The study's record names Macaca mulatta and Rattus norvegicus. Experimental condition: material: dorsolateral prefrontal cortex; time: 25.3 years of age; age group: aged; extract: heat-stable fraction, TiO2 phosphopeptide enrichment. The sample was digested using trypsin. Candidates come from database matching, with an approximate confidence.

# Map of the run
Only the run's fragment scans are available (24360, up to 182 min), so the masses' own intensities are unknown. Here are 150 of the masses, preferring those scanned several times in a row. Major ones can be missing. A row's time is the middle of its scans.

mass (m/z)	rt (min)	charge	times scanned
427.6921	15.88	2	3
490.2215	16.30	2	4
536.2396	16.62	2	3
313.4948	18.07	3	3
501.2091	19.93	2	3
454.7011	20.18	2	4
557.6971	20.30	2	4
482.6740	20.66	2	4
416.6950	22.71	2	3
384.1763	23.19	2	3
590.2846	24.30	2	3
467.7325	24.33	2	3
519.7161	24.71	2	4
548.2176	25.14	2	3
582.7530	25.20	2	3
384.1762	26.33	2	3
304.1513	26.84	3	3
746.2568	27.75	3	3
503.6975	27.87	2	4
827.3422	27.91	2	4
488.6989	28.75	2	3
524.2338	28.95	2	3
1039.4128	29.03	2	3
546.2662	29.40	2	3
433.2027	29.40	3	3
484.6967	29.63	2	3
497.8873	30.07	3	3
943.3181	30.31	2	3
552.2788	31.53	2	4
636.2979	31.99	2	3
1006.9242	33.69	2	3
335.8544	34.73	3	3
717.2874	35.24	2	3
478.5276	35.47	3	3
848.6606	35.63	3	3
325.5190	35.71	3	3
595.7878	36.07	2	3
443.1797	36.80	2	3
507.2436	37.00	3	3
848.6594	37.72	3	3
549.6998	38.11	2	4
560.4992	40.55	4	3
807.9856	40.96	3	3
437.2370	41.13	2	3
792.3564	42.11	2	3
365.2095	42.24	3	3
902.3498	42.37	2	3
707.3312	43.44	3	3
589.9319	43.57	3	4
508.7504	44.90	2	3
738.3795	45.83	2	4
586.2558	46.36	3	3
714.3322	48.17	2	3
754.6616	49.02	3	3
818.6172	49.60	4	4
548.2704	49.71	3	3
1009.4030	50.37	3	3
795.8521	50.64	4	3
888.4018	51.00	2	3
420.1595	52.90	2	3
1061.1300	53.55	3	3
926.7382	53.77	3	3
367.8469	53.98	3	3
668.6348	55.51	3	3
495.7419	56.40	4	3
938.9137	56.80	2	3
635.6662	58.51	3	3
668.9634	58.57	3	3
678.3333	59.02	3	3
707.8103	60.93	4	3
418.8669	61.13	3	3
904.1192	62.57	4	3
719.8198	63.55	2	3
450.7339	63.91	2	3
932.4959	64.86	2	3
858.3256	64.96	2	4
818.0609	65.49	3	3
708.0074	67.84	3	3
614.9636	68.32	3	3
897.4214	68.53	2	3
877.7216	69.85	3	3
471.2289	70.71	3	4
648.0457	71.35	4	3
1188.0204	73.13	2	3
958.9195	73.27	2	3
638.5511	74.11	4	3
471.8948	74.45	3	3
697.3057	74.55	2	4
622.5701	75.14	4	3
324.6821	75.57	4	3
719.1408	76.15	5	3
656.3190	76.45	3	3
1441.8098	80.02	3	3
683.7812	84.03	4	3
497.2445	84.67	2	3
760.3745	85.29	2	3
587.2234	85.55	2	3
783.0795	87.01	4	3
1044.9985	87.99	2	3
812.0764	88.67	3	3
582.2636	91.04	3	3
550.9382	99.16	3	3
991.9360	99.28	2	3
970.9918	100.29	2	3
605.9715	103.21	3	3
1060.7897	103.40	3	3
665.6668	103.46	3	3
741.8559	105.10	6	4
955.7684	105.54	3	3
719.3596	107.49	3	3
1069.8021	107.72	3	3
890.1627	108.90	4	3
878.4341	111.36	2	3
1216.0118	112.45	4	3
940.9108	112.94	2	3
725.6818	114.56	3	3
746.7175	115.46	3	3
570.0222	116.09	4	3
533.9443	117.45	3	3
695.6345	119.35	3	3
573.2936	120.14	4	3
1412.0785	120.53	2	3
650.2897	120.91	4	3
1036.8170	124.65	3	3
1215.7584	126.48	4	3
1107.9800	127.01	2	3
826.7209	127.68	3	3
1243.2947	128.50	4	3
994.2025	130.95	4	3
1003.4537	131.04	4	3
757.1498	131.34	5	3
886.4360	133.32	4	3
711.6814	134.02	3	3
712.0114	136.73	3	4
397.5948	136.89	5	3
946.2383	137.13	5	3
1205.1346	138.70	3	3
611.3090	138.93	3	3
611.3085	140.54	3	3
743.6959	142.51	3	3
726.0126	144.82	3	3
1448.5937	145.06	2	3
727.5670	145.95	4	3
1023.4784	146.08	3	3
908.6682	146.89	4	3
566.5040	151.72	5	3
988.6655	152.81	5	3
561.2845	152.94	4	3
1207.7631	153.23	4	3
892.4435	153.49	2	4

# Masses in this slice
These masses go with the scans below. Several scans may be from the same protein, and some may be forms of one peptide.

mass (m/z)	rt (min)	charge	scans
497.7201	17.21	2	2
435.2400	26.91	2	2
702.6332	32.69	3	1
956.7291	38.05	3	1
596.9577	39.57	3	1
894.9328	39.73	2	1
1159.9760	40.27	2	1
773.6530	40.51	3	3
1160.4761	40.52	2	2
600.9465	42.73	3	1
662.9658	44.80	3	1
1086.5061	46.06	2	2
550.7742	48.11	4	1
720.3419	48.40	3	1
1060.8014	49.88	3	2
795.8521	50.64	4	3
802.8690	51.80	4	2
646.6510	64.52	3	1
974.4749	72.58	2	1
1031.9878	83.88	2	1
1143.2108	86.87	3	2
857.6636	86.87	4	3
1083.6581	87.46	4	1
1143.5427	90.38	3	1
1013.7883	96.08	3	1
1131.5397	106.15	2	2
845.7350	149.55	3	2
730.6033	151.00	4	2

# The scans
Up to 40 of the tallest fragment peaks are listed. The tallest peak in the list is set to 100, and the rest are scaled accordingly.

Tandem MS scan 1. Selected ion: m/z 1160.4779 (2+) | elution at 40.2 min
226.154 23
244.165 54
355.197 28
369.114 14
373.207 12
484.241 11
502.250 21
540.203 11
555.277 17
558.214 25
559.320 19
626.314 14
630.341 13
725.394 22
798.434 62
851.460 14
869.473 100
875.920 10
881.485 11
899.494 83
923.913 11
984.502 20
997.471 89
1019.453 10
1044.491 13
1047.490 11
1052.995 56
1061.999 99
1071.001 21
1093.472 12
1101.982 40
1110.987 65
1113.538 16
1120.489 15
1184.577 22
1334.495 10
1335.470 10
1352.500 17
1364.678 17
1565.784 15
Potential peptides:
1) ASTDNS[Phospho]PS[Phospho]SKAEDAPAKEEPK via the M+1 peak, probability 45%
2) ASTDNS[Phospho]PSS[Phospho]KAEDAPAKEEPK via the M+1 peak, probability 40%
These differ only in where the modification sits.
Labelled peaks under the best match: [(226.154, "y2-H2O"), (244.165, "y2"), (355.197, "y3-H2O"), (373.207, "y3"), (484.241, "y4-H2O"), (502.250, "y4"), (555.277, "int(PAKEE)"), (558.214, "b6-H3PO4"), (630.341, "y5"), (798.434, "y7"), (851.460, "y8-H2O"), (869.473, "y8"), (923.913, "y17-H3PO4++"), (984.502, "y9"), (1110.987, "prec-H3PO4++"), (1113.538, "y10"), (1184.577, "y11"), (1352.500, "b13-H3PO4"), (1565.784, "y15-H3PO4")]

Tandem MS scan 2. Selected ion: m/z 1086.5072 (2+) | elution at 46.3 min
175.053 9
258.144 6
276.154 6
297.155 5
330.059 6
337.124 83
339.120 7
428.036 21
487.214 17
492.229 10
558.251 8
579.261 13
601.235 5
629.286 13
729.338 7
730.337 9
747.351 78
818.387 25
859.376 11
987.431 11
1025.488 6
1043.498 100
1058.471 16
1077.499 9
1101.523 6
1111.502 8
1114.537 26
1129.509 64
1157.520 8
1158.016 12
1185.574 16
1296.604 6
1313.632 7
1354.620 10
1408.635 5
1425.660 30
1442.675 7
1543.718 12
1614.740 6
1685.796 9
Potential peptides:
1) KGEGDAATEQAAPQAPASSEEK, probability 99%
Labelled peaks: [(258.144, "y2-H2O"), (276.154, "y2"), (297.155, "b3-H2O"), (487.214, "b5"), (492.229, "y4"), (558.251, "b6"), (579.261, "y5"), (629.286, "b7"), (729.338, "y7-H2O"), (730.337, "b8"), (747.351, "y7"), (818.387, "y8"), (859.376, "b9"), (987.431, "b10"), (1025.488, "y10-H2O"), (1043.498, "y10"), (1058.471, "b11"), (1077.499, "prec-H2O++"), (1111.502, "b12-H2O"), (1114.537, "y11"), (1129.509, "b12"), (1185.574, "y12"), (1296.604, "y13-NH3"), (1313.632, "y13"), (1354.620, "b14"), (1408.635, "b15-NH3"), (1425.660, "b15"), (1442.675, "y14"), (1543.718, "y15"), (1685.796, "y17")]

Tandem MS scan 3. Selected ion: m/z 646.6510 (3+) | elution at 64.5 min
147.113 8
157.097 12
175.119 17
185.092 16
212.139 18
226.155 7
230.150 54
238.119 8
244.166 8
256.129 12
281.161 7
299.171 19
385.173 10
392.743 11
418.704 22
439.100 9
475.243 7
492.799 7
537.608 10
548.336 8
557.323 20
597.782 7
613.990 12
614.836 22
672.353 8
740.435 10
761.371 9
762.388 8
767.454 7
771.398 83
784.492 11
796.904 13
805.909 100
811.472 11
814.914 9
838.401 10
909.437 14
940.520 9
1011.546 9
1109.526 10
Potential peptides:
1) TKS[Phospho]PTDDEVTPSAVVRR, probability 95%
Labelled peaks: [(157.097, "int(PS-CO)"), (175.119, "y1"), (185.092, "int(PS)"), (212.139, "b2-H2O"), (230.150, "b2"), (238.119, "int(PSA-H2O)"), (256.129, "int(PSA)"), (299.171, "b3-H3PO4"), (392.743, "y7++"), (492.799, "y9++"), (557.323, "y10++"), (613.990, "prec-H3PO4+++"), (614.836, "y11++"), (672.353, "y12++"), (762.388, "y14-H2O++"), (767.454, "y7-NH3"), (771.398, "y14++"), (805.909, "y15-H3PO4++")]

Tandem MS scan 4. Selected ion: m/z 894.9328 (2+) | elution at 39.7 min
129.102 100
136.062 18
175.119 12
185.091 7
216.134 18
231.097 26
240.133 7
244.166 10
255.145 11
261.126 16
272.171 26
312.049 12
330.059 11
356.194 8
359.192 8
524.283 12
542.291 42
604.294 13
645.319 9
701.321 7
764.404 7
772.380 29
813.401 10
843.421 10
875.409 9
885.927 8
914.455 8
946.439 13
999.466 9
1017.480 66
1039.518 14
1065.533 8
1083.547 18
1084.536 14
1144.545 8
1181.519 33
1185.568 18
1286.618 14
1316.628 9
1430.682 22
Potential peptides:
1) KGEGTTATEAAPATGSKPD, probability 99%
Labelled peaks: [(231.097, "y2"), (240.133, "int(AAP)"), (359.192, "y3"), (542.291, "int(PATGSK)"), (604.294, "y6"), (645.319, "b7"), (772.380, "y8"), (843.421, "y9"), (875.409, "b9"), (885.927, "prec-H2O++"), (914.455, "y10"), (946.439, "b10"), (999.466, "b11-H2O"), (1017.480, "b11"), (1144.545, "y12"), (1185.568, "b13"), (1286.618, "b14"), (1316.628, "y14"), (1430.682, "b16")]

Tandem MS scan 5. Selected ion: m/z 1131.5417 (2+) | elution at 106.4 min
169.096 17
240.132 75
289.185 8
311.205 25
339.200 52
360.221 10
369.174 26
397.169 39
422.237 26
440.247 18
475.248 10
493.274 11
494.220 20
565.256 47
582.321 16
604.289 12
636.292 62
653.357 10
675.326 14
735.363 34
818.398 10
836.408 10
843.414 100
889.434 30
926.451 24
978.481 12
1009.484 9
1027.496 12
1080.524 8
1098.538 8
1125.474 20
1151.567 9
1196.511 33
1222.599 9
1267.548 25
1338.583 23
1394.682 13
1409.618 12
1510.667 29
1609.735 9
Potential peptides:
1) QADVPAAVTAAAATT[Phospho]PAAEDAAAK, probability 95%
Labelled peaks: [(169.096, "int(PA)"), (240.132, "int(PAA)"), (289.185, "y3"), (339.200, "int(VPAA)"), (360.221, "y4"), (369.174, "int(PAAE)"), (397.169, "b4-NH3"), (440.247, "int(PAAVT)"), (475.248, "y5"), (494.220, "b5-NH3"), (565.256, "b6-NH3"), (604.289, "y6"), (636.292, "b7-NH3"), (675.326, "y7"), (735.363, "b8-NH3"), (836.408, "b9-NH3"), (843.414, "y9"), (926.451, "y10-H3PO4"), (978.481, "b11-NH3"), (1027.496, "y11-H3PO4"), (1098.538, "y12-H3PO4"), (1125.474, "y11"), (1196.511, "y12"), (1267.548, "y13"), (1338.583, "y14"), (1409.618, "y15"), (1510.667, "y16"), (1609.735, "y17")]

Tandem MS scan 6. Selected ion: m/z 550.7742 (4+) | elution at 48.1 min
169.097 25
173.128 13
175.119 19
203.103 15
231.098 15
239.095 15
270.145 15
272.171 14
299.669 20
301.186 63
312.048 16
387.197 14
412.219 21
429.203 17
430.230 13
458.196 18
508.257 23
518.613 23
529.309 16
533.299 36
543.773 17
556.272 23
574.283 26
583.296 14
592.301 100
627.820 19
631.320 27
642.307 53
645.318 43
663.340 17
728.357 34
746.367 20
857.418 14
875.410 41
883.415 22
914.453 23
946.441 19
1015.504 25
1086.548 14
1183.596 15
Relative to scan 4, this peptide measures about 411.22 Da heavier. The peaks in common include that scan's b7, b9 and b10. Moved by the same mass: that scan's y2 to 642.307 (y6 here), y6 to 1015.504 (y10 here), y8 to 1183.596 (y12 here).
Potential peptides:
1) KGEGTTATEAAPATGSKPDEPGK, probability 99%
Labelled peaks: [(169.097, "b2-NH3"), (203.103, "int(TT)"), (231.098, "int(TE)"), (270.145, "int(PAT)"), (301.186, "y3"), (412.219, "y4-H2O"), (429.203, "b9-H2O++"), (430.230, "y4"), (508.257, "y10++"), (543.773, "y11++"), (556.272, "b6-H2O"), (574.283, "b6"), (583.296, "y12-H2O++"), (592.301, "y12++"), (627.820, "y13++"), (642.307, "y6"), (645.318, "b7"), (663.340, "y14++"), (728.357, "b8-H2O"), (746.367, "b8"), (875.410, "b9"), (914.453, "y9"), (946.441, "b10"), (1015.504, "y10"), (1086.548, "y11"), (1183.596, "y12")]

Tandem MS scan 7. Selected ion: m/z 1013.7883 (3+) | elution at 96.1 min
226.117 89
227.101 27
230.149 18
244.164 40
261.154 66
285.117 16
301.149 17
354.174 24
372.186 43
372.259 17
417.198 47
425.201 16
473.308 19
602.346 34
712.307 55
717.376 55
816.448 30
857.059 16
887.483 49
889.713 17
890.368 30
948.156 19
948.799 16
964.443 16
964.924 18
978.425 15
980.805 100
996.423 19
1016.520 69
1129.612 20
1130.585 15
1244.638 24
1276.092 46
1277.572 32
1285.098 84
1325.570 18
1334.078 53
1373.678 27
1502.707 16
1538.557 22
Potential peptides:
1) ATAQPPTETGESS[Phospho]QAEEN[Deamidated]IEAVDETKPK via the M+1 peak, probability 90%
Labelled peaks: [(226.117, "b3-H2O"), (230.149, "int(TK)"), (244.164, "y2"), (301.149, "int(TAQ)"), (354.174, "b4-H2O"), (372.186, "b4"), (372.259, "y3"), (425.201, "int(PPTE)"), (473.308, "y4"), (602.346, "y5"), (717.376, "y6"), (816.448, "y7"), (887.483, "y8"), (978.425, "y17++"), (980.805, "prec-H3PO4+++"), (1016.520, "y9"), (1129.612, "y10"), (1244.638, "y11"), (1285.098, "y24-H3PO4++"), (1325.570, "y24-NH3++"), (1334.078, "y24++"), (1373.678, "y12"), (1502.707, "y13")]

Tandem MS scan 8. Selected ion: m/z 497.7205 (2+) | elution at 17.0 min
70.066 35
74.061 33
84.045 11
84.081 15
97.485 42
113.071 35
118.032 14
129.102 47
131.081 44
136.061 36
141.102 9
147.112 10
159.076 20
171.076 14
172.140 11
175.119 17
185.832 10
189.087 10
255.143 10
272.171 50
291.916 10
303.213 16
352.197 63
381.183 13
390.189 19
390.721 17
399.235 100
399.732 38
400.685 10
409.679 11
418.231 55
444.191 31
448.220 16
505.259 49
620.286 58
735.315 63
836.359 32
Potential peptides:
1) ASTDN[Deamidated]SPSSK, probability 99%
Labelled peaks: [(70.066, "P immonium"), (74.061, "T immonium"), (84.081, "K-NH3 immonium"), (129.102, "y1-H2O"), (131.081, "a2"), (147.112, "y1"), (159.076, "b2"), (409.679, "y8-H2O++"), (418.231, "y4"), (505.259, "y5"), (620.286, "y6"), (735.315, "y7"), (836.359, "y8")]

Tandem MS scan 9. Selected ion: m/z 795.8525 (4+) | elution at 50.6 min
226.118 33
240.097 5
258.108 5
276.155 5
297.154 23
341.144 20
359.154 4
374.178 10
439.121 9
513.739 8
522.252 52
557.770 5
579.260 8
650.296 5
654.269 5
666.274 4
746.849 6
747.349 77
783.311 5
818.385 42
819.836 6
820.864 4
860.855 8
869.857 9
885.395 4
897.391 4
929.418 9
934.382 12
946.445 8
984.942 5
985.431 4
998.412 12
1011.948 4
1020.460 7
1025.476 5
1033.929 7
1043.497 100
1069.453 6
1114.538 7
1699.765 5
Against scan 2, this peptide measures about 1008.38 Da heavier. Recurring here: scan 2's y2, y5, y7, y8, y10 and y11.
Potential peptides:
1) AGET[Phospho]PSEEKKGEGDAATEQAAPQAPASSEEK, probability 50%
2) AGETPS[Phospho]EEKKGEGDAATEQAAPQAPASSEEK, probability 50%
These differ only in where the modification sits.
Labelled peaks under the best match: [(226.118, "int(PQ)"), (240.097, "b3-H2O"), (258.108, "b3"), (276.155, "y2"), (297.154, "int(APQ)"), (341.144, "b4-H3PO4"), (359.154, "int(TEQ)"), (374.178, "y7++"), (439.121, "b4"), (513.739, "y10-NH3++"), (522.252, "y10++"), (557.770, "y11++"), (579.260, "y5"), (650.296, "y6"), (654.269, "b7-H3PO4"), (747.349, "y7"), (783.311, "b8-H3PO4"), (818.385, "y8"), (820.864, "b17-H3PO4++"), (860.855, "b17-H2O++"), (869.857, "b17++"), (885.395, "b18-H3PO4++"), (929.418, "y19++"), (934.382, "b18++"), (946.445, "y9"), (984.942, "b20-H3PO4++"), (985.431, "y20-NH3++"), (998.412, "b19++"), (1020.460, "b21-H3PO4++"), (1033.929, "b20++"), (1043.497, "y10"), (1069.453, "b21++"), (1114.538, "y11")]

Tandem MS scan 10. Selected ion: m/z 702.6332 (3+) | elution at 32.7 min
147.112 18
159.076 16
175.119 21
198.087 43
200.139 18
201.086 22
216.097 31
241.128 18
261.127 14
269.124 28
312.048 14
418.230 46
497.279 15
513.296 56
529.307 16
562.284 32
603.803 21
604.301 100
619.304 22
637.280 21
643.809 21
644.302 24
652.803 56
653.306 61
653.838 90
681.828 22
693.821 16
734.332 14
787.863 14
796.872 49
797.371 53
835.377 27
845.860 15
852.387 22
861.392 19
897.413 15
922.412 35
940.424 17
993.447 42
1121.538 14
Potential peptides:
1) AGSAETES[Phospho]ATKASTDNSPSSK, probability 90%
2) AGSAETESAT[Phospho]KASTDNSPSSK, probability 10%
These differ only in where the modification sits.
Labelled peaks under the best match: [(147.112, "y1"), (198.087, "b3-H2O"), (216.097, "b3"), (269.124, "b4-H2O"), (418.230, "y4"), (619.304, "y6"), (681.828, "y14-H3PO4++"), (734.332, "y7"), (796.872, "y16-H3PO4++"), (797.371, "y16-H3PO4++ M+1"), (835.377, "y8"), (845.860, "y16++"), (861.392, "y17-H3PO4++"), (922.412, "y9"), (940.424, "y19-H3PO4++"), (993.447, "y10"), (1121.538, "y11")]

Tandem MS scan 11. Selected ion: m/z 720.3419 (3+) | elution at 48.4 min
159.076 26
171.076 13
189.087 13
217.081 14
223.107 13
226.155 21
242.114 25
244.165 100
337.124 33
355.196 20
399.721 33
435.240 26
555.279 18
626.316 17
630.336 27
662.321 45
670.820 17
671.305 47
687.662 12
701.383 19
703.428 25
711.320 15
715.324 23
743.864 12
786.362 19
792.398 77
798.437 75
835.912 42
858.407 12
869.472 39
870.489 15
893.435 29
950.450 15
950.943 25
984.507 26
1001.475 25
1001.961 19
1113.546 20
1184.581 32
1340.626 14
Potential peptides:
1) ASTDNSPSSKAEDAPAKEEPK, probability 99%
Labelled peaks: [(159.076, "b2"), (171.076, "int(ST-H2O)"), (189.087, "int(ST)"), (217.081, "int(TD)"), (226.155, "y2-H2O"), (242.114, "b3-H2O"), (244.165, "y2"), (355.196, "y3-H2O"), (399.721, "y7++"), (435.240, "y8++"), (555.279, "int(PAKEE)"), (701.383, "y6"), (792.398, "y15++"), (798.437, "y7"), (835.912, "y16++"), (869.472, "y8"), (950.450, "y18++"), (984.507, "y9"), (1113.546, "y10"), (1184.581, "y11")]

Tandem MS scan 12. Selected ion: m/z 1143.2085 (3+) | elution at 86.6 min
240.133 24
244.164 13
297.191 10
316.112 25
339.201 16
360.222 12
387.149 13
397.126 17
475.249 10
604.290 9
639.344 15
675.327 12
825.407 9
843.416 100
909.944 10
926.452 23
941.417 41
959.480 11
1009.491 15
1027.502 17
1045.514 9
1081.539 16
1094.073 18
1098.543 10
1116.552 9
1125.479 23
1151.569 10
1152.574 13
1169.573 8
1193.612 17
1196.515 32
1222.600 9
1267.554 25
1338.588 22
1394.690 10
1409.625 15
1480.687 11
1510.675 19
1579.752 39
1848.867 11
Compared with scan 5, this peptide measures about 1165.53 Da heavier. Recurring here: scan 5's y7, y9, y11, y12, y13, y14, y15 and y16.
Potential peptides:
1) AEDAPAKEEPKQADVPAAVTAAAATT[Phospho]PAAEDAAAK, probability 90%
Labelled peaks: [(240.133, "int(APA)"), (297.191, "int(PAK)"), (316.112, "b3"), (339.201, "int(VPAA)"), (360.222, "y4"), (387.149, "b4"), (475.249, "y5"), (604.290, "y6"), (639.344, "int(PKQADV)"), (675.327, "y7"), (825.407, "y9-H2O"), (843.416, "y9"), (909.944, "b18++"), (926.452, "y10-H3PO4"), (941.417, "b9"), (959.480, "b19++"), (1027.502, "y11-H3PO4"), (1045.514, "b21++"), (1098.543, "y12-H3PO4"), (1116.552, "b23++"), (1125.479, "y11"), (1169.573, "y13-H3PO4"), (1196.515, "y12"), (1267.554, "y13"), (1338.588, "y14"), (1409.625, "y15"), (1480.687, "b14"), (1510.675, "y16"), (1579.752, "b15"), (1848.867, "y20")]

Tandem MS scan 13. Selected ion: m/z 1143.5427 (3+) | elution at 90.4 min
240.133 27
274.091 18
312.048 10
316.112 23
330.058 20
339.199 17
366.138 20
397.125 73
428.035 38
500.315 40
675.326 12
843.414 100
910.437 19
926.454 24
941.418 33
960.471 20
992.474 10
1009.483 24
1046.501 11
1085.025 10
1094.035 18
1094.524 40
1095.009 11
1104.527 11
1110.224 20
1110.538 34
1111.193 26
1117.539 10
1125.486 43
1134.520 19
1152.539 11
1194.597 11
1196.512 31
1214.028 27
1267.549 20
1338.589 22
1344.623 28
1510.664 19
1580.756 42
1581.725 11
Potential peptides:
1) AEDAPAKEEPKQADVPAAVTAAAATT[Phospho]PAAEDAAAK via the M+1 peak, probability 45%
2) AEDAPAKEEPKQ[Deamidated]ADVPAAVTAAAAT[Phospho]TPAAEDAAAK, probability 45%
Labelled peaks under the best match: [(240.133, "int(APA)"), (316.112, "b3"), (339.199, "int(VPAA)"), (675.326, "y7"), (843.414, "y9"), (926.454, "y10-H3PO4"), (941.418, "b9"), (1110.538, "prec-H3PO4+++"), (1196.512, "y12"), (1267.549, "y13"), (1338.589, "y14"), (1510.664, "y16")]

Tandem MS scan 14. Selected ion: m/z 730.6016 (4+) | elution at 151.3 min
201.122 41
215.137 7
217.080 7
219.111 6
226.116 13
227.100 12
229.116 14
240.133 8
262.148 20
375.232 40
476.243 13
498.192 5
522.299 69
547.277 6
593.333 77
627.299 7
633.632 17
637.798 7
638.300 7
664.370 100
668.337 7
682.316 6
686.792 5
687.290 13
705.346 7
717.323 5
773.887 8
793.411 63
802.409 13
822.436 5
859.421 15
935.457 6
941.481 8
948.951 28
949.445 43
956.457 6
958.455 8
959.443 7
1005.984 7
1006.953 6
Potential peptides:
1) KEKPELSEPSHLNGPSS[Phospho]DLEAAFLSR via the M+1 peak, probability 40%
2) KEKPELSEPSHLNGPS[Phospho]SDLEAAFLSR via the M+1 peak, probability 30%
3) KEKPELSEPSHLN[Deamidated]GPS[Phospho]SDLEAAFLSR, probability 15%
4) KEKPELSEPS[Phospho]HLNGPSSDLEAAFLSR via the M+1 peak, probability 5%
Labelled peaks under the best match: [(201.122, "int(LS)"), (217.080, "int(SE)"), (219.111, "int(AF)"), (227.100, "int(PE)"), (229.116, "int(DL)"), (240.133, "b2-H2O"), (262.148, "y2"), (375.232, "y3"), (522.299, "y4"), (593.333, "y5"), (664.370, "y6"), (773.887, "b14++"), (793.411, "y7"), (941.481, "b8"), (1006.953, "b18++")]

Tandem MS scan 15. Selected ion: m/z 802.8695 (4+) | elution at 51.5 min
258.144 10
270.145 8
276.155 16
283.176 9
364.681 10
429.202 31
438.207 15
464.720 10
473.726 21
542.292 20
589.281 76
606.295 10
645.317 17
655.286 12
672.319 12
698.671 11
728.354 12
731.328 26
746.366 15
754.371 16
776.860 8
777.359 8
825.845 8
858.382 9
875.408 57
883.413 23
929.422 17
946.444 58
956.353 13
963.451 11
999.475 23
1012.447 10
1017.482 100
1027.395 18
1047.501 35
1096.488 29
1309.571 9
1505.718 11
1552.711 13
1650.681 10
Against scan 6, the neutral mass is about 1008.38 Da heavier. Shared peaks include scan 6's b7, b8, b9 and b10. Shifted by that mass, divided by the ion's charge: that scan's y3 to 1309.571 (y12 here), y6 to 1650.681 (y15 here), y10++ to 1012.447 (y19++ here), y12++ to 1096.488 (y21++ here).
Potential peptides:
1) KGEGTTATEAAPATGSKPDEPGKAGET[Phospho]PSEEK, probability 90%
Labelled peaks: [(258.144, "y2-H2O"), (270.145, "int(PAT)"), (276.155, "y2"), (283.176, "int(PGK)"), (364.681, "b8-H2O++"), (429.202, "b9-H2O++"), (438.207, "b9++"), (464.720, "b10-H2O++"), (473.726, "b10++"), (542.292, "int(PATGSK)"), (589.281, "y5"), (606.295, "y12-H3PO4++"), (645.317, "b7"), (655.286, "y12++"), (672.319, "b15++"), (728.354, "b8-H2O"), (731.328, "y21+++"), (746.366, "b8"), (776.860, "y15-H3PO4++"), (777.359, "y15-H3PO4++ M+1"), (825.845, "y15++"), (858.382, "b9-NH3"), (875.408, "b9"), (929.422, "b10-NH3"), (946.444, "b10"), (956.353, "y8"), (963.451, "y19-H3PO4++"), (999.475, "b11-H2O"), (1012.447, "y19++"), (1017.482, "b11"), (1027.395, "y9"), (1047.501, "y21-H3PO4++"), (1096.488, "y21++"), (1309.571, "y12"), (1552.711, "y15-H3PO4"), (1650.681, "y15")]

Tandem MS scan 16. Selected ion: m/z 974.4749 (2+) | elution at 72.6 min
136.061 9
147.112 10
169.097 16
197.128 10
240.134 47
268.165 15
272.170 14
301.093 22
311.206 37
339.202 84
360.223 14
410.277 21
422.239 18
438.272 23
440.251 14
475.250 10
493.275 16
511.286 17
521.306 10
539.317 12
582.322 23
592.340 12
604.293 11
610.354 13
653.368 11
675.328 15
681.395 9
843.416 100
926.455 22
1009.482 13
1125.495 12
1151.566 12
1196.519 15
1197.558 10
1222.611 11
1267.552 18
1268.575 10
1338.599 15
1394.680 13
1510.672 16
Against scan 5, this peptide measures about 314.13 Da lighter. Recurring here: scan 5's y5, y6, y7, y9, y12, y13, y14 and y16.
Potential peptides:
1) VPAAVTAAAATT[Phospho]PAAEDAAAK, probability 95%
Labelled peaks: [(147.112, "y1"), (169.097, "int(PA)"), (197.128, "b2"), (240.134, "int(PAA)"), (268.165, "b3"), (311.206, "a4"), (339.202, "b4"), (360.223, "y4"), (410.277, "a5"), (438.272, "b5"), (440.251, "int(PAAVT)"), (475.250, "y5"), (511.286, "int(PAAVTA)"), (521.306, "b6-H2O"), (539.317, "b6"), (592.340, "b7-H2O"), (604.293, "y6"), (610.354, "b7"), (675.328, "y7"), (681.395, "b8"), (843.416, "y9"), (926.455, "y10-H3PO4"), (1196.519, "y12"), (1267.552, "y13"), (1338.599, "y14"), (1510.672, "y16")]

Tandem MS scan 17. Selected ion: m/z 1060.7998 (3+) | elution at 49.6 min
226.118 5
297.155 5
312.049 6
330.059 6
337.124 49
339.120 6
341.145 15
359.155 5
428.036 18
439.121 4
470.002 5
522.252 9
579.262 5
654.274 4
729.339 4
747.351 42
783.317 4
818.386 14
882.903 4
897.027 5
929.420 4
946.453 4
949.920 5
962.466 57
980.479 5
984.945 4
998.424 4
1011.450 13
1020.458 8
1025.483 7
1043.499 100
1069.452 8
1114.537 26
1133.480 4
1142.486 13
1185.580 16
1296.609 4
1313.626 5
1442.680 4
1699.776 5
Against scan 2, the neutral mass is about 1008.38 Da heavier. The peaks in common include scan 2's y5, y7, y8, y10, y11, y12, y13 and y14.
Potential peptides:
1) AGET[Phospho]PSEEKKGEGDAATEQAAPQAPASSEEK, probability 55%
2) AGETPS[Phospho]EEKKGEGDAATEQAAPQAPASSEEK, probability 30%
These differ only in where the modification sits.
Labelled peaks under the best match: [(226.118, "int(PQ)"), (297.155, "int(APQ)"), (341.145, "b4-H3PO4"), (359.155, "int(TEQ)"), (439.121, "b4"), (522.252, "y10++"), (579.262, "y5"), (654.274, "b7-H3PO4"), (729.339, "y7-H2O"), (747.351, "y7"), (783.317, "b8-H3PO4"), (818.386, "y8"), (929.420, "y19++"), (946.453, "y9"), (984.945, "b20-H3PO4++"), (998.424, "b19++"), (1020.458, "b21-H3PO4++"), (1025.483, "y10-H2O"), (1043.499, "y10"), (1069.452, "b21++"), (1114.537, "y11"), (1185.580, "y12"), (1296.609, "y13-NH3"), (1313.626, "y13"), (1442.680, "y14")]

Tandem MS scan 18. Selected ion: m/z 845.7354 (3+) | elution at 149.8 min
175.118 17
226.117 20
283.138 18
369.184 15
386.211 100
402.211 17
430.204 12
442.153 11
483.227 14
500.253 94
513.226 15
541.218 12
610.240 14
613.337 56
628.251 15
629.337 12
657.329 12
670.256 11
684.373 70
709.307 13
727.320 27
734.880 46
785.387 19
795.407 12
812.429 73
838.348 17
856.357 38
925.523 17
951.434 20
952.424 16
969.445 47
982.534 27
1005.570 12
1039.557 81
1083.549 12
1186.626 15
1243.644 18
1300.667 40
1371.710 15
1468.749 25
Potential peptides:
1) SVS[Phospho]QEDVELPAGGFGGLQALNPNR, probability 50%
2) S[Phospho]VSQEDVELPAGGFGGLQALNPNR, probability 45%
These differ only in where the modification sits.
Labelled peaks under the best match: [(175.118, "y1"), (226.117, "int(PAG)"), (283.138, "int(PAGG)"), (369.184, "y3-NH3"), (386.211, "y3"), (430.204, "int(PAGGF)"), (483.227, "y4-NH3"), (500.253, "y4"), (513.226, "b5-H3PO4"), (613.337, "y5"), (628.251, "b6-H3PO4"), (684.373, "y6"), (727.320, "b7-H3PO4"), (734.880, "y15++"), (795.407, "y7-NH3"), (812.429, "y7"), (856.357, "b8-H3PO4"), (925.523, "y8"), (969.445, "b9-H3PO4"), (982.534, "y9"), (1039.557, "y10"), (1186.626, "y11"), (1243.644, "y12"), (1300.667, "y13"), (1371.710, "y14"), (1468.749, "y15")]

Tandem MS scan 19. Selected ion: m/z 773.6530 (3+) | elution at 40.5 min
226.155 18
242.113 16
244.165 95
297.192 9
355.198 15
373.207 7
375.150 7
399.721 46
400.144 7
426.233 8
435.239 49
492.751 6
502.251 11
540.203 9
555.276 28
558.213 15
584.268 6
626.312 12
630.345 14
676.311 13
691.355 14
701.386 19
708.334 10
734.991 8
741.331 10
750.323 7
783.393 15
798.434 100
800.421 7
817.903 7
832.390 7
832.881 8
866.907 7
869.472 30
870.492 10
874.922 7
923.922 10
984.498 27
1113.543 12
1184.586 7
Against scan 11, this peptide measures about 159.93 Da heavier. The peaks in common include that scan's y6, y7, y7++, y8, y8++, y9, y10 and y11.
Potential peptides:
1) ASTDNS[Phospho]PSS[Phospho]KAEDAPAKEEPK, probability 80%
2) ASTDNS[Phospho]PS[Phospho]SKAEDAPAKEEPK, probability 20%
These differ only in where the modification sits.
Labelled peaks under the best match: [(226.155, "y2-H2O"), (242.113, "b3-H2O"), (244.165, "y2"), (297.192, "int(PAK)"), (355.198, "y3-H2O"), (373.207, "y3"), (375.150, "b4"), (399.721, "y7++"), (426.233, "y8-H2O++"), (435.239, "y8++"), (492.751, "y9++"), (502.251, "y4"), (555.276, "int(PAKEE)"), (558.213, "b6-H3PO4"), (630.345, "y5"), (691.355, "y13-H3PO4++"), (701.386, "y6"), (783.393, "y15-H3PO4++"), (798.434, "y7"), (869.472, "y8"), (984.498, "y9"), (1113.543, "y10"), (1184.586, "y11")]

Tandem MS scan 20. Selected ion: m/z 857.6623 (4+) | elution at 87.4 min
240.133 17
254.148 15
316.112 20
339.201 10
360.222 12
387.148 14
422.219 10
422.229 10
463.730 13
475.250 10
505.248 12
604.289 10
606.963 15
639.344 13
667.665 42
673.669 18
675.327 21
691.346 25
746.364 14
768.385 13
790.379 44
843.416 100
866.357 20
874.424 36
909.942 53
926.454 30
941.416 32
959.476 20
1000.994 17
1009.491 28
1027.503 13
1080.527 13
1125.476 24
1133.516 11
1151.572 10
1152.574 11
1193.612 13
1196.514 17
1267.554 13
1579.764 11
The same neutral mass as scan 12, in a different charge state. The peaks in common include that scan's y4, y5, y6, y7, y9, y11, y12 and y13.
Potential peptides:
1) AEDAPAKEEPKQADVPAAVTAAAATT[Phospho]PAAEDAAAK, probability 98%
Labelled peaks: [(240.133, "int(APA)"), (316.112, "b3"), (339.201, "int(VPAA)"), (360.222, "y4"), (387.148, "b4"), (463.730, "y10-H3PO4++"), (475.250, "y5"), (604.289, "y6"), (606.963, "b18+++"), (639.344, "int(PKQADV)"), (673.669, "b20+++"), (675.327, "y7"), (746.364, "y8"), (768.385, "b24+++"), (790.379, "b15++"), (843.416, "y9"), (874.424, "b17++"), (909.942, "b18++"), (926.454, "y10-H3PO4"), (941.416, "b9"), (959.476, "b19++"), (1000.994, "b20-H2O++"), (1027.503, "y11-H3PO4"), (1125.476, "y11"), (1196.514, "y12"), (1267.554, "y13"), (1579.764, "b15")]

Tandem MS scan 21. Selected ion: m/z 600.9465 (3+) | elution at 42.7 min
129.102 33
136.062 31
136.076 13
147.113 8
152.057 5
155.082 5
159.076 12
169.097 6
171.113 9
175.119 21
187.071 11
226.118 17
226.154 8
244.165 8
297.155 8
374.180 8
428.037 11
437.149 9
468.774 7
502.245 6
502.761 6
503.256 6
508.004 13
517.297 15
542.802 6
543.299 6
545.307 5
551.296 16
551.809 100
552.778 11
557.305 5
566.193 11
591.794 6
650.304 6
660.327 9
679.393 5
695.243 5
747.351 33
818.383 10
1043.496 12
Against scan 2, the neutral mass is about 371.18 Da lighter. The peaks in common include scan 2's y7, y8 and y10. Moved by the same mass: that scan's b6 to 187.071 (b2 here).
Potential peptides:
1) DAATEQAAPQAPASSEEK, probability 90%
Labelled peaks: [(129.102, "y1-H2O"), (147.113, "y1"), (159.076, "a2"), (187.071, "b2"), (374.180, "y7++"), (650.304, "y6"), (747.351, "y7"), (818.383, "y8"), (1043.496, "y10")]

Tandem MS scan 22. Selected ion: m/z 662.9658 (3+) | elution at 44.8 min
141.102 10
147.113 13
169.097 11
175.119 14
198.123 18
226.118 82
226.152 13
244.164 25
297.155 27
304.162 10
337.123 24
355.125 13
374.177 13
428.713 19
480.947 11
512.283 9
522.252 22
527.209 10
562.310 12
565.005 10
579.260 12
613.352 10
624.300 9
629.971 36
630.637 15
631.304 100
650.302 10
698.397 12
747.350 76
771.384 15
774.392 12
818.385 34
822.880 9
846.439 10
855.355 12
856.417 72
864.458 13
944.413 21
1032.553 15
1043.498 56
Compared with scan 2, this peptide measures about 185.12 Da lighter. The peaks in common include scan 2's y5, y7, y8 and y10.
Potential peptides:
1) EGDAATEQAAPQAPASSEEK, probability 90%
Labelled peaks: [(147.113, "y1"), (297.155, "int(APQ)"), (355.125, "b4-H2O"), (374.177, "y7++"), (522.252, "y10++"), (527.209, "b6-H2O"), (579.260, "y5"), (650.302, "y6"), (747.350, "y7"), (818.385, "y8"), (855.355, "b9-H2O"), (1043.498, "y10")]

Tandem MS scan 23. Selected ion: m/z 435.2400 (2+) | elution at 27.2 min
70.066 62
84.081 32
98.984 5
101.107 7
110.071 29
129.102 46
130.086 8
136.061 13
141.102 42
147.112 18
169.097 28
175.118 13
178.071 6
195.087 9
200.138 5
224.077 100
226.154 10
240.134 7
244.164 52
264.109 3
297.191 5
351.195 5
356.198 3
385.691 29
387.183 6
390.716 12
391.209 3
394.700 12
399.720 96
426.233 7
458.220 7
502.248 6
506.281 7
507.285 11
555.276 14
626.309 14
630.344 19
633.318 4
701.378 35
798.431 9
Compared with scan 11, the neutral mass is about 1289.54 Da lighter. Recurring here: that scan's y2, y6, y7 and y7++.
Potential peptides:
1) APAKEEPK, probability 99%
Labelled peaks: [(70.066, "P immonium"), (84.081, "K-NH3 immonium"), (101.107, "K immonium"), (129.102, "y1-H2O"), (130.086, "y1-NH3"), (141.102, "a2"), (147.112, "y1"), (169.097, "b2"), (200.138, "int(AK)"), (226.154, "y2-H2O"), (240.134, "b3"), (244.164, "y2"), (297.191, "int(PAK)"), (351.195, "y6++"), (387.183, "int(KEE)"), (390.716, "y7-H2O++"), (391.209, "y7-NH3++"), (399.720, "y7++"), (426.233, "prec-H2O++"), (458.220, "int(AKEE)"), (502.248, "y4"), (555.276, "int(PAKEE)"), (626.309, "b6"), (630.344, "y5"), (701.378, "y6"), (798.431, "y7")]

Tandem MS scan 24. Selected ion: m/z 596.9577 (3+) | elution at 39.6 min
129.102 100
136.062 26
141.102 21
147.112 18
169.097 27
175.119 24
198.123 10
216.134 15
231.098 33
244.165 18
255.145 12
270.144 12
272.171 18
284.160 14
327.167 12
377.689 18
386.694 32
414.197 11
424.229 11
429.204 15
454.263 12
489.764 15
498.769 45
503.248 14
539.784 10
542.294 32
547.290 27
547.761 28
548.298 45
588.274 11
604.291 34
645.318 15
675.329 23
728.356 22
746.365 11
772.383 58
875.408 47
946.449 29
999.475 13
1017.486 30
Same neutral mass as scan 4, at another charge and at about the same time. The peaks in common include scan 4's b7, b9, b10, b11, y2, y6 and y8.
Potential peptides:
1) KGEGTTATEAAPATGSKPD, probability 99%
Labelled peaks: [(169.097, "b2-NH3"), (198.123, "int(SK-H2O)"), (216.134, "int(SK)"), (231.098, "y2"), (270.144, "int(PAT)"), (327.167, "int(PATG)"), (377.689, "y8-H2O++"), (386.694, "y8++"), (414.197, "int(PATGS)"), (503.248, "y5"), (542.294, "int(PATGSK)"), (604.291, "y6"), (645.318, "b7"), (675.329, "y7"), (728.356, "b8-H2O"), (746.365, "b8"), (772.383, "y8"), (875.408, "b9"), (946.449, "b10"), (999.475, "b11-H2O"), (1017.486, "b11")]

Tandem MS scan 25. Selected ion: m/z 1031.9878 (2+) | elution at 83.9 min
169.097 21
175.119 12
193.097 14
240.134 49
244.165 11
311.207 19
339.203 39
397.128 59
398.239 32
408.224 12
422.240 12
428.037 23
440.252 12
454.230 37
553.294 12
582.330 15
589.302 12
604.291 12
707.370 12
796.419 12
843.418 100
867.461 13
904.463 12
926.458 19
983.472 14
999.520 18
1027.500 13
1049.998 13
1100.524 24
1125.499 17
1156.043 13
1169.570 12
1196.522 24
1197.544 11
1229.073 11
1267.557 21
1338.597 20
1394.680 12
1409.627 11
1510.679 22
Relative to scan 16, this peptide measures about 115.03 Da heavier. Shared peaks include scan 16's y6, y9, y12, y13, y14 and y16. Shifted by that mass: scan 16's b4 to 454.230 (b5 here), b5 to 553.294 (b6 here), b8 to 796.419 (b9 here).
Potential peptides:
1) DVPAAVTAAAATT[Phospho]PAAEDAAAK, probability 85%
Labelled peaks: [(169.097, "int(PA)"), (240.134, "int(PAA)"), (339.203, "int(VPAA)"), (440.252, "int(PAAVT)"), (454.230, "b5"), (553.294, "b6"), (604.291, "y6"), (707.370, "b8-H2O"), (796.419, "b9"), (843.418, "y9"), (867.461, "b10"), (926.458, "y10-H3PO4"), (1027.500, "y11-H3PO4"), (1125.499, "y11"), (1169.570, "y13-H3PO4"), (1196.522, "y12"), (1267.557, "y13"), (1338.597, "y14"), (1409.627, "y15"), (1510.679, "y16")]

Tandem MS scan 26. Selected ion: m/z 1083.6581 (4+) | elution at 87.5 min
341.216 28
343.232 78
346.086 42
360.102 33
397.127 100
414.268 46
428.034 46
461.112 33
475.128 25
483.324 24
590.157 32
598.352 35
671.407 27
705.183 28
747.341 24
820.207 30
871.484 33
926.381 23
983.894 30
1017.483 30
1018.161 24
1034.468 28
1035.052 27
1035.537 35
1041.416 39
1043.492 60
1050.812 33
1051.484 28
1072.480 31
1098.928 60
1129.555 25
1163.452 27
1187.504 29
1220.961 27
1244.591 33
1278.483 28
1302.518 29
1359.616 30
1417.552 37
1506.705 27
Potential peptides:
1) VKLAADEDDDDDDEDDDDEDDDDDDFDDEEAEEKAPVK, probability 99%
Labelled peaks: [(343.232, "y3"), (346.086, "int(DDD)"), (360.102, "int(DED)"), (414.268, "y4"), (461.112, "int(DDDD)"), (475.128, "int(DEDD)"), (483.324, "b5"), (598.352, "b6"), (671.407, "y6"), (871.484, "y8"), (926.381, "y16++"), (983.894, "y17++"), (1041.416, "y18++"), (1072.480, "b10"), (1098.928, "y19++"), (1129.555, "y10"), (1163.452, "y20++"), (1187.504, "b11"), (1220.961, "y21++"), (1244.591, "y11"), (1278.483, "y22++"), (1302.518, "b12"), (1359.616, "y12"), (1417.552, "b13"), (1506.705, "y13")]

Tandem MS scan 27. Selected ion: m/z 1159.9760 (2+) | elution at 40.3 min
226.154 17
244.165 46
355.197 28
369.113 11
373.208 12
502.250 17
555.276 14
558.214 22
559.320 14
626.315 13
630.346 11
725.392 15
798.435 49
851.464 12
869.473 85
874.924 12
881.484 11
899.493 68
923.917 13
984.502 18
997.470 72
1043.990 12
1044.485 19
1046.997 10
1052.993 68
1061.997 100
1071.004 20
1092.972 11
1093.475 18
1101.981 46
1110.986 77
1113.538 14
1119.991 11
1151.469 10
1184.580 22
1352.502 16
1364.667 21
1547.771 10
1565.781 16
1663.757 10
Potential peptides:
1) ASTDNS[Phospho]PS[Phospho]SKAEDAPAKEEPK, probability 45%
2) ASTDNS[Phospho]PSS[Phospho]KAEDAPAKEEPK, probability 45%
These differ only in where the modification sits.
Labelled peaks under the best match: [(226.154, "y2-H2O"), (244.165, "y2"), (355.197, "y3-H2O"), (373.208, "y3"), (502.250, "y4"), (555.276, "int(PAKEE)"), (558.214, "b6-H3PO4"), (630.346, "y5"), (798.435, "y7"), (851.464, "y8-H2O"), (869.473, "y8"), (923.917, "y17-H3PO4++"), (984.502, "y9"), (1110.986, "prec-H3PO4++"), (1113.538, "y10"), (1151.469, "prec-NH3++"), (1184.580, "y11"), (1352.502, "b13-H3PO4"), (1565.781, "y15-H3PO4"), (1663.757, "y15")]

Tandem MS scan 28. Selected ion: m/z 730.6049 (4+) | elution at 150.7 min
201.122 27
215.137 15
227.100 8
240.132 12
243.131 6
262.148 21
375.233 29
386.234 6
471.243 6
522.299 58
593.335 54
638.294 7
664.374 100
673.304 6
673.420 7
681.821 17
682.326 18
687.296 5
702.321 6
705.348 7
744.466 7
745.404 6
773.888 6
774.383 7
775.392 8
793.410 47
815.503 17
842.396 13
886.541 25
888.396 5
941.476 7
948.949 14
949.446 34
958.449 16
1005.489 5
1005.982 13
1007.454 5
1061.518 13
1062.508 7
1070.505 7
Potential peptides:
1) KEKPELSEPSHLN[Deamidated]GPS[Phospho]SDLEAAFLSR, probability 35%
2) KEKPELSEPSHLNGPSS[Phospho]DLEAAFLSR via the M+1 peak, probability 30%
3) KEKPELSEPSHLNGPS[Phospho]SDLEAAFLSR via the M+1 peak, probability 25%
Labelled peaks under the best match: [(201.122, "int(LS)"), (215.137, "int(EL-CO)"), (227.100, "int(PE)"), (240.132, "b2-H2O"), (243.131, "int(EL)"), (262.148, "y2"), (375.233, "y3"), (386.234, "b3"), (471.243, "b8++"), (522.299, "y4"), (593.335, "y5"), (638.294, "y11++"), (664.374, "y6"), (774.383, "b14++"), (775.392, "y7-H2O"), (793.410, "y7"), (941.476, "b8"), (958.449, "b18-H3PO4++"), (1005.489, "y19-H3PO4++"), (1005.982, "y19-H3PO4++ M+1"), (1007.454, "b18++")]

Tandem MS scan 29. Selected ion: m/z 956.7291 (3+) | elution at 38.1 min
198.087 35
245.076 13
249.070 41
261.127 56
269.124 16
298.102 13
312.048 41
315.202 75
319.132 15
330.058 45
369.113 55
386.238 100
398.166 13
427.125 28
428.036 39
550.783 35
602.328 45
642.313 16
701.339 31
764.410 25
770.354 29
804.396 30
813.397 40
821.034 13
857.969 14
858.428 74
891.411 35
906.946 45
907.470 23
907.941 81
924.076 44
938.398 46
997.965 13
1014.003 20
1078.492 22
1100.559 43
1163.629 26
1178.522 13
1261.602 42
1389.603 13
Potential peptides:
1) AGS[Phospho]AETESATKASTDNS[Phospho]PSSKAEDAPAK, probability 35%
2) AGSAETESATKAS[Phospho]TDNS[Phospho]PSSKAEDAPAK, probability 15%
3) AGSAETES[Phospho]ATKASTDNS[Phospho]PSSKAEDAPAK, probability 15%
4) AGSAETESATKAST[Phospho]DNS[Phospho]PSSKAEDAPAK, probability 5%
These differ only in where the modification sits.
Labelled peaks under the best match: [(198.087, "b3-H3PO4"), (269.124, "b4-H3PO4"), (315.202, "y3"), (386.238, "y4"), (398.166, "b5-H3PO4"), (550.783, "y11++"), (642.313, "y13-H3PO4++"), (701.339, "y7"), (924.076, "prec-H3PO4+++"), (1100.559, "y11"), (1178.522, "y23-NH3++"), (1389.603, "b15-H3PO4")]

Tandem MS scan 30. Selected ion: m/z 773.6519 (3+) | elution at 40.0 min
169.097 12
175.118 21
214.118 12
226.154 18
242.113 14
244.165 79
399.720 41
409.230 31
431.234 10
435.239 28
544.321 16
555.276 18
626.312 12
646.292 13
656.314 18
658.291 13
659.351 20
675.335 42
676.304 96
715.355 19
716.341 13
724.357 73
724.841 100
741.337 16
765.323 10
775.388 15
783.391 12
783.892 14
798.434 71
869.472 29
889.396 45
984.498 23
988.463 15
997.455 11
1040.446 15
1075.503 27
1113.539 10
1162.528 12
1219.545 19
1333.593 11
Potential peptides:
1) ASTDNS[Phospho]PSS[Phospho]KAEDAPAKEEPK, probability 40%
2) ASTDNS[Phospho]PS[Phospho]SKAEDAPAKEEPK, probability 35%
These differ only in where the modification sits.
Labelled peaks under the best match: [(226.154, "y2-H2O"), (242.113, "b3-H2O"), (244.165, "y2"), (399.720, "y7++"), (435.239, "y8++"), (555.276, "int(PAKEE)"), (783.391, "y15-H3PO4++"), (783.892, "y15-H3PO4++ M+1"), (798.434, "y7"), (869.472, "y8"), (984.498, "y9"), (1113.539, "y10")]

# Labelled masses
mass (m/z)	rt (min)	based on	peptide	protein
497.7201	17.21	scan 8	ASTDN[Deamidated]SPSSK	Neuromodulin (G7MKD0)
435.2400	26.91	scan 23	APAKEEPK	Neuromodulin (G7MKD0)
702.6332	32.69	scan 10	AGSAETES[Phospho]ATKASTDNSPSSK (site uncertain)	Neuromodulin (G7MKD0)
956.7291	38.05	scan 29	AGS[Phospho]AETESATKASTDNS[Phospho]PSSKAEDAPAK (only a guess)	Neuromodulin (G7MKD0), if the peptide is right
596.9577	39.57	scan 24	KGEGTTATEAAPATGSKPD	Neuromodulin (G7MKD0)
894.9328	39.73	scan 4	KGEGTTATEAAPATGSKPD	Neuromodulin (G7MKD0)
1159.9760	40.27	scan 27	ASTDNS[Phospho]PS[Phospho]SKAEDAPAKEEPK (site uncertain)	Neuromodulin (G7MKD0)
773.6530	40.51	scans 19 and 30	ASTDNS[Phospho]PSS[Phospho]KAEDAPAKEEPK (site uncertain)	Neuromodulin (G7MKD0)
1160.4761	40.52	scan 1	ASTDNS[Phospho]PS[Phospho]SKAEDAPAKEEPK via the M+1 peak (site uncertain)	Neuromodulin (G7MKD0)
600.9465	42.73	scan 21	DAATEQAAPQAPASSEEK	Neuromodulin (G7MKD0)
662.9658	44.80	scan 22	EGDAATEQAAPQAPASSEEK	Neuromodulin (G7MKD0)
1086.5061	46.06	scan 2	KGEGDAATEQAAPQAPASSEEK	Neuromodulin (G7MKD0)
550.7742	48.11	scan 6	KGEGTTATEAAPATGSKPDEPGK	Neuromodulin (G7MKD0)
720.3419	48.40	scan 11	ASTDNSPSSKAEDAPAKEEPK	Neuromodulin (G7MKD0)
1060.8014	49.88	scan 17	AGET[Phospho]PSEEKKGEGDAATEQAAPQAPASSEEK (site uncertain)	Neuromodulin (G7MKD0)
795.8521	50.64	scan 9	AGET[Phospho]PSEEKKGEGDAATEQAAPQAPASSEEK (site uncertain)	Neuromodulin (G7MKD0)
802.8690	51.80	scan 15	KGEGTTATEAAPATGSKPDEPGKAGET[Phospho]PSEEK	Neuromodulin (G7MKD0)
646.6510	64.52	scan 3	TKS[Phospho]PTDDEVTPSAVVRR	PLEKHA6
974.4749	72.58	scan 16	VPAAVTAAAATT[Phospho]PAAEDAAAK	Neuromodulin (G7MKD0)
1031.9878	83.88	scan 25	DVPAAVTAAAATT[Phospho]PAAEDAAAK	Neuromodulin (G7MKD0)
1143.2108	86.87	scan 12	AEDAPAKEEPKQADVPAAVTAAAATT[Phospho]PAAEDAAAK	Neuromodulin (G7MKD0)
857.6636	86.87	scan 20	AEDAPAKEEPKQADVPAAVTAAAATT[Phospho]PAAEDAAAK	Neuromodulin (G7MKD0)
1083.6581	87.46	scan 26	VKLAADEDDDDDDEDDDDEDDDDDDFDDEEAEEKAPVK	NPM1
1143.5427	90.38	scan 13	AEDAPAKEEPKQADVPAAVTAAAATT[Phospho]PAAEDAAAK via the M+1 peak (modification uncertain)	Neuromodulin (G7MKD0)
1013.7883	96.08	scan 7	ATAQPPTETGESS[Phospho]QAEEN[Deamidated]IEAVDETKPK via the M+1 peak	Neuromodulin (G7MKD0)
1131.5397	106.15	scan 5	QADVPAAVTAAAATT[Phospho]PAAEDAAAK	Neuromodulin (G7MKD0)
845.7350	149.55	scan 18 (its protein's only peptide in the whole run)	SVS[Phospho]QEDVELPAGGFGGLQALNPNR (site uncertain)	FAM163B (rests on one peptide)
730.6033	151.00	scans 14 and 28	KEKPELSEPSHLNGPSS[Phospho]DLEAAFLSR via the M+1 peak (modification uncertain)	WNK1

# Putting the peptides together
- Scans 1, 2, 4, 5, 6, 7, 8, 9, 10, 11, 12, 13, 15, 16, 17, 19, 20, 21, 22, 23, 24, 25 and 27: 16 peptides of Neuromodulin (EGK_11312, G7MKD0). These scans cover residues 118-255 of its 275 residues. Scans 29 and 30 may belong here too.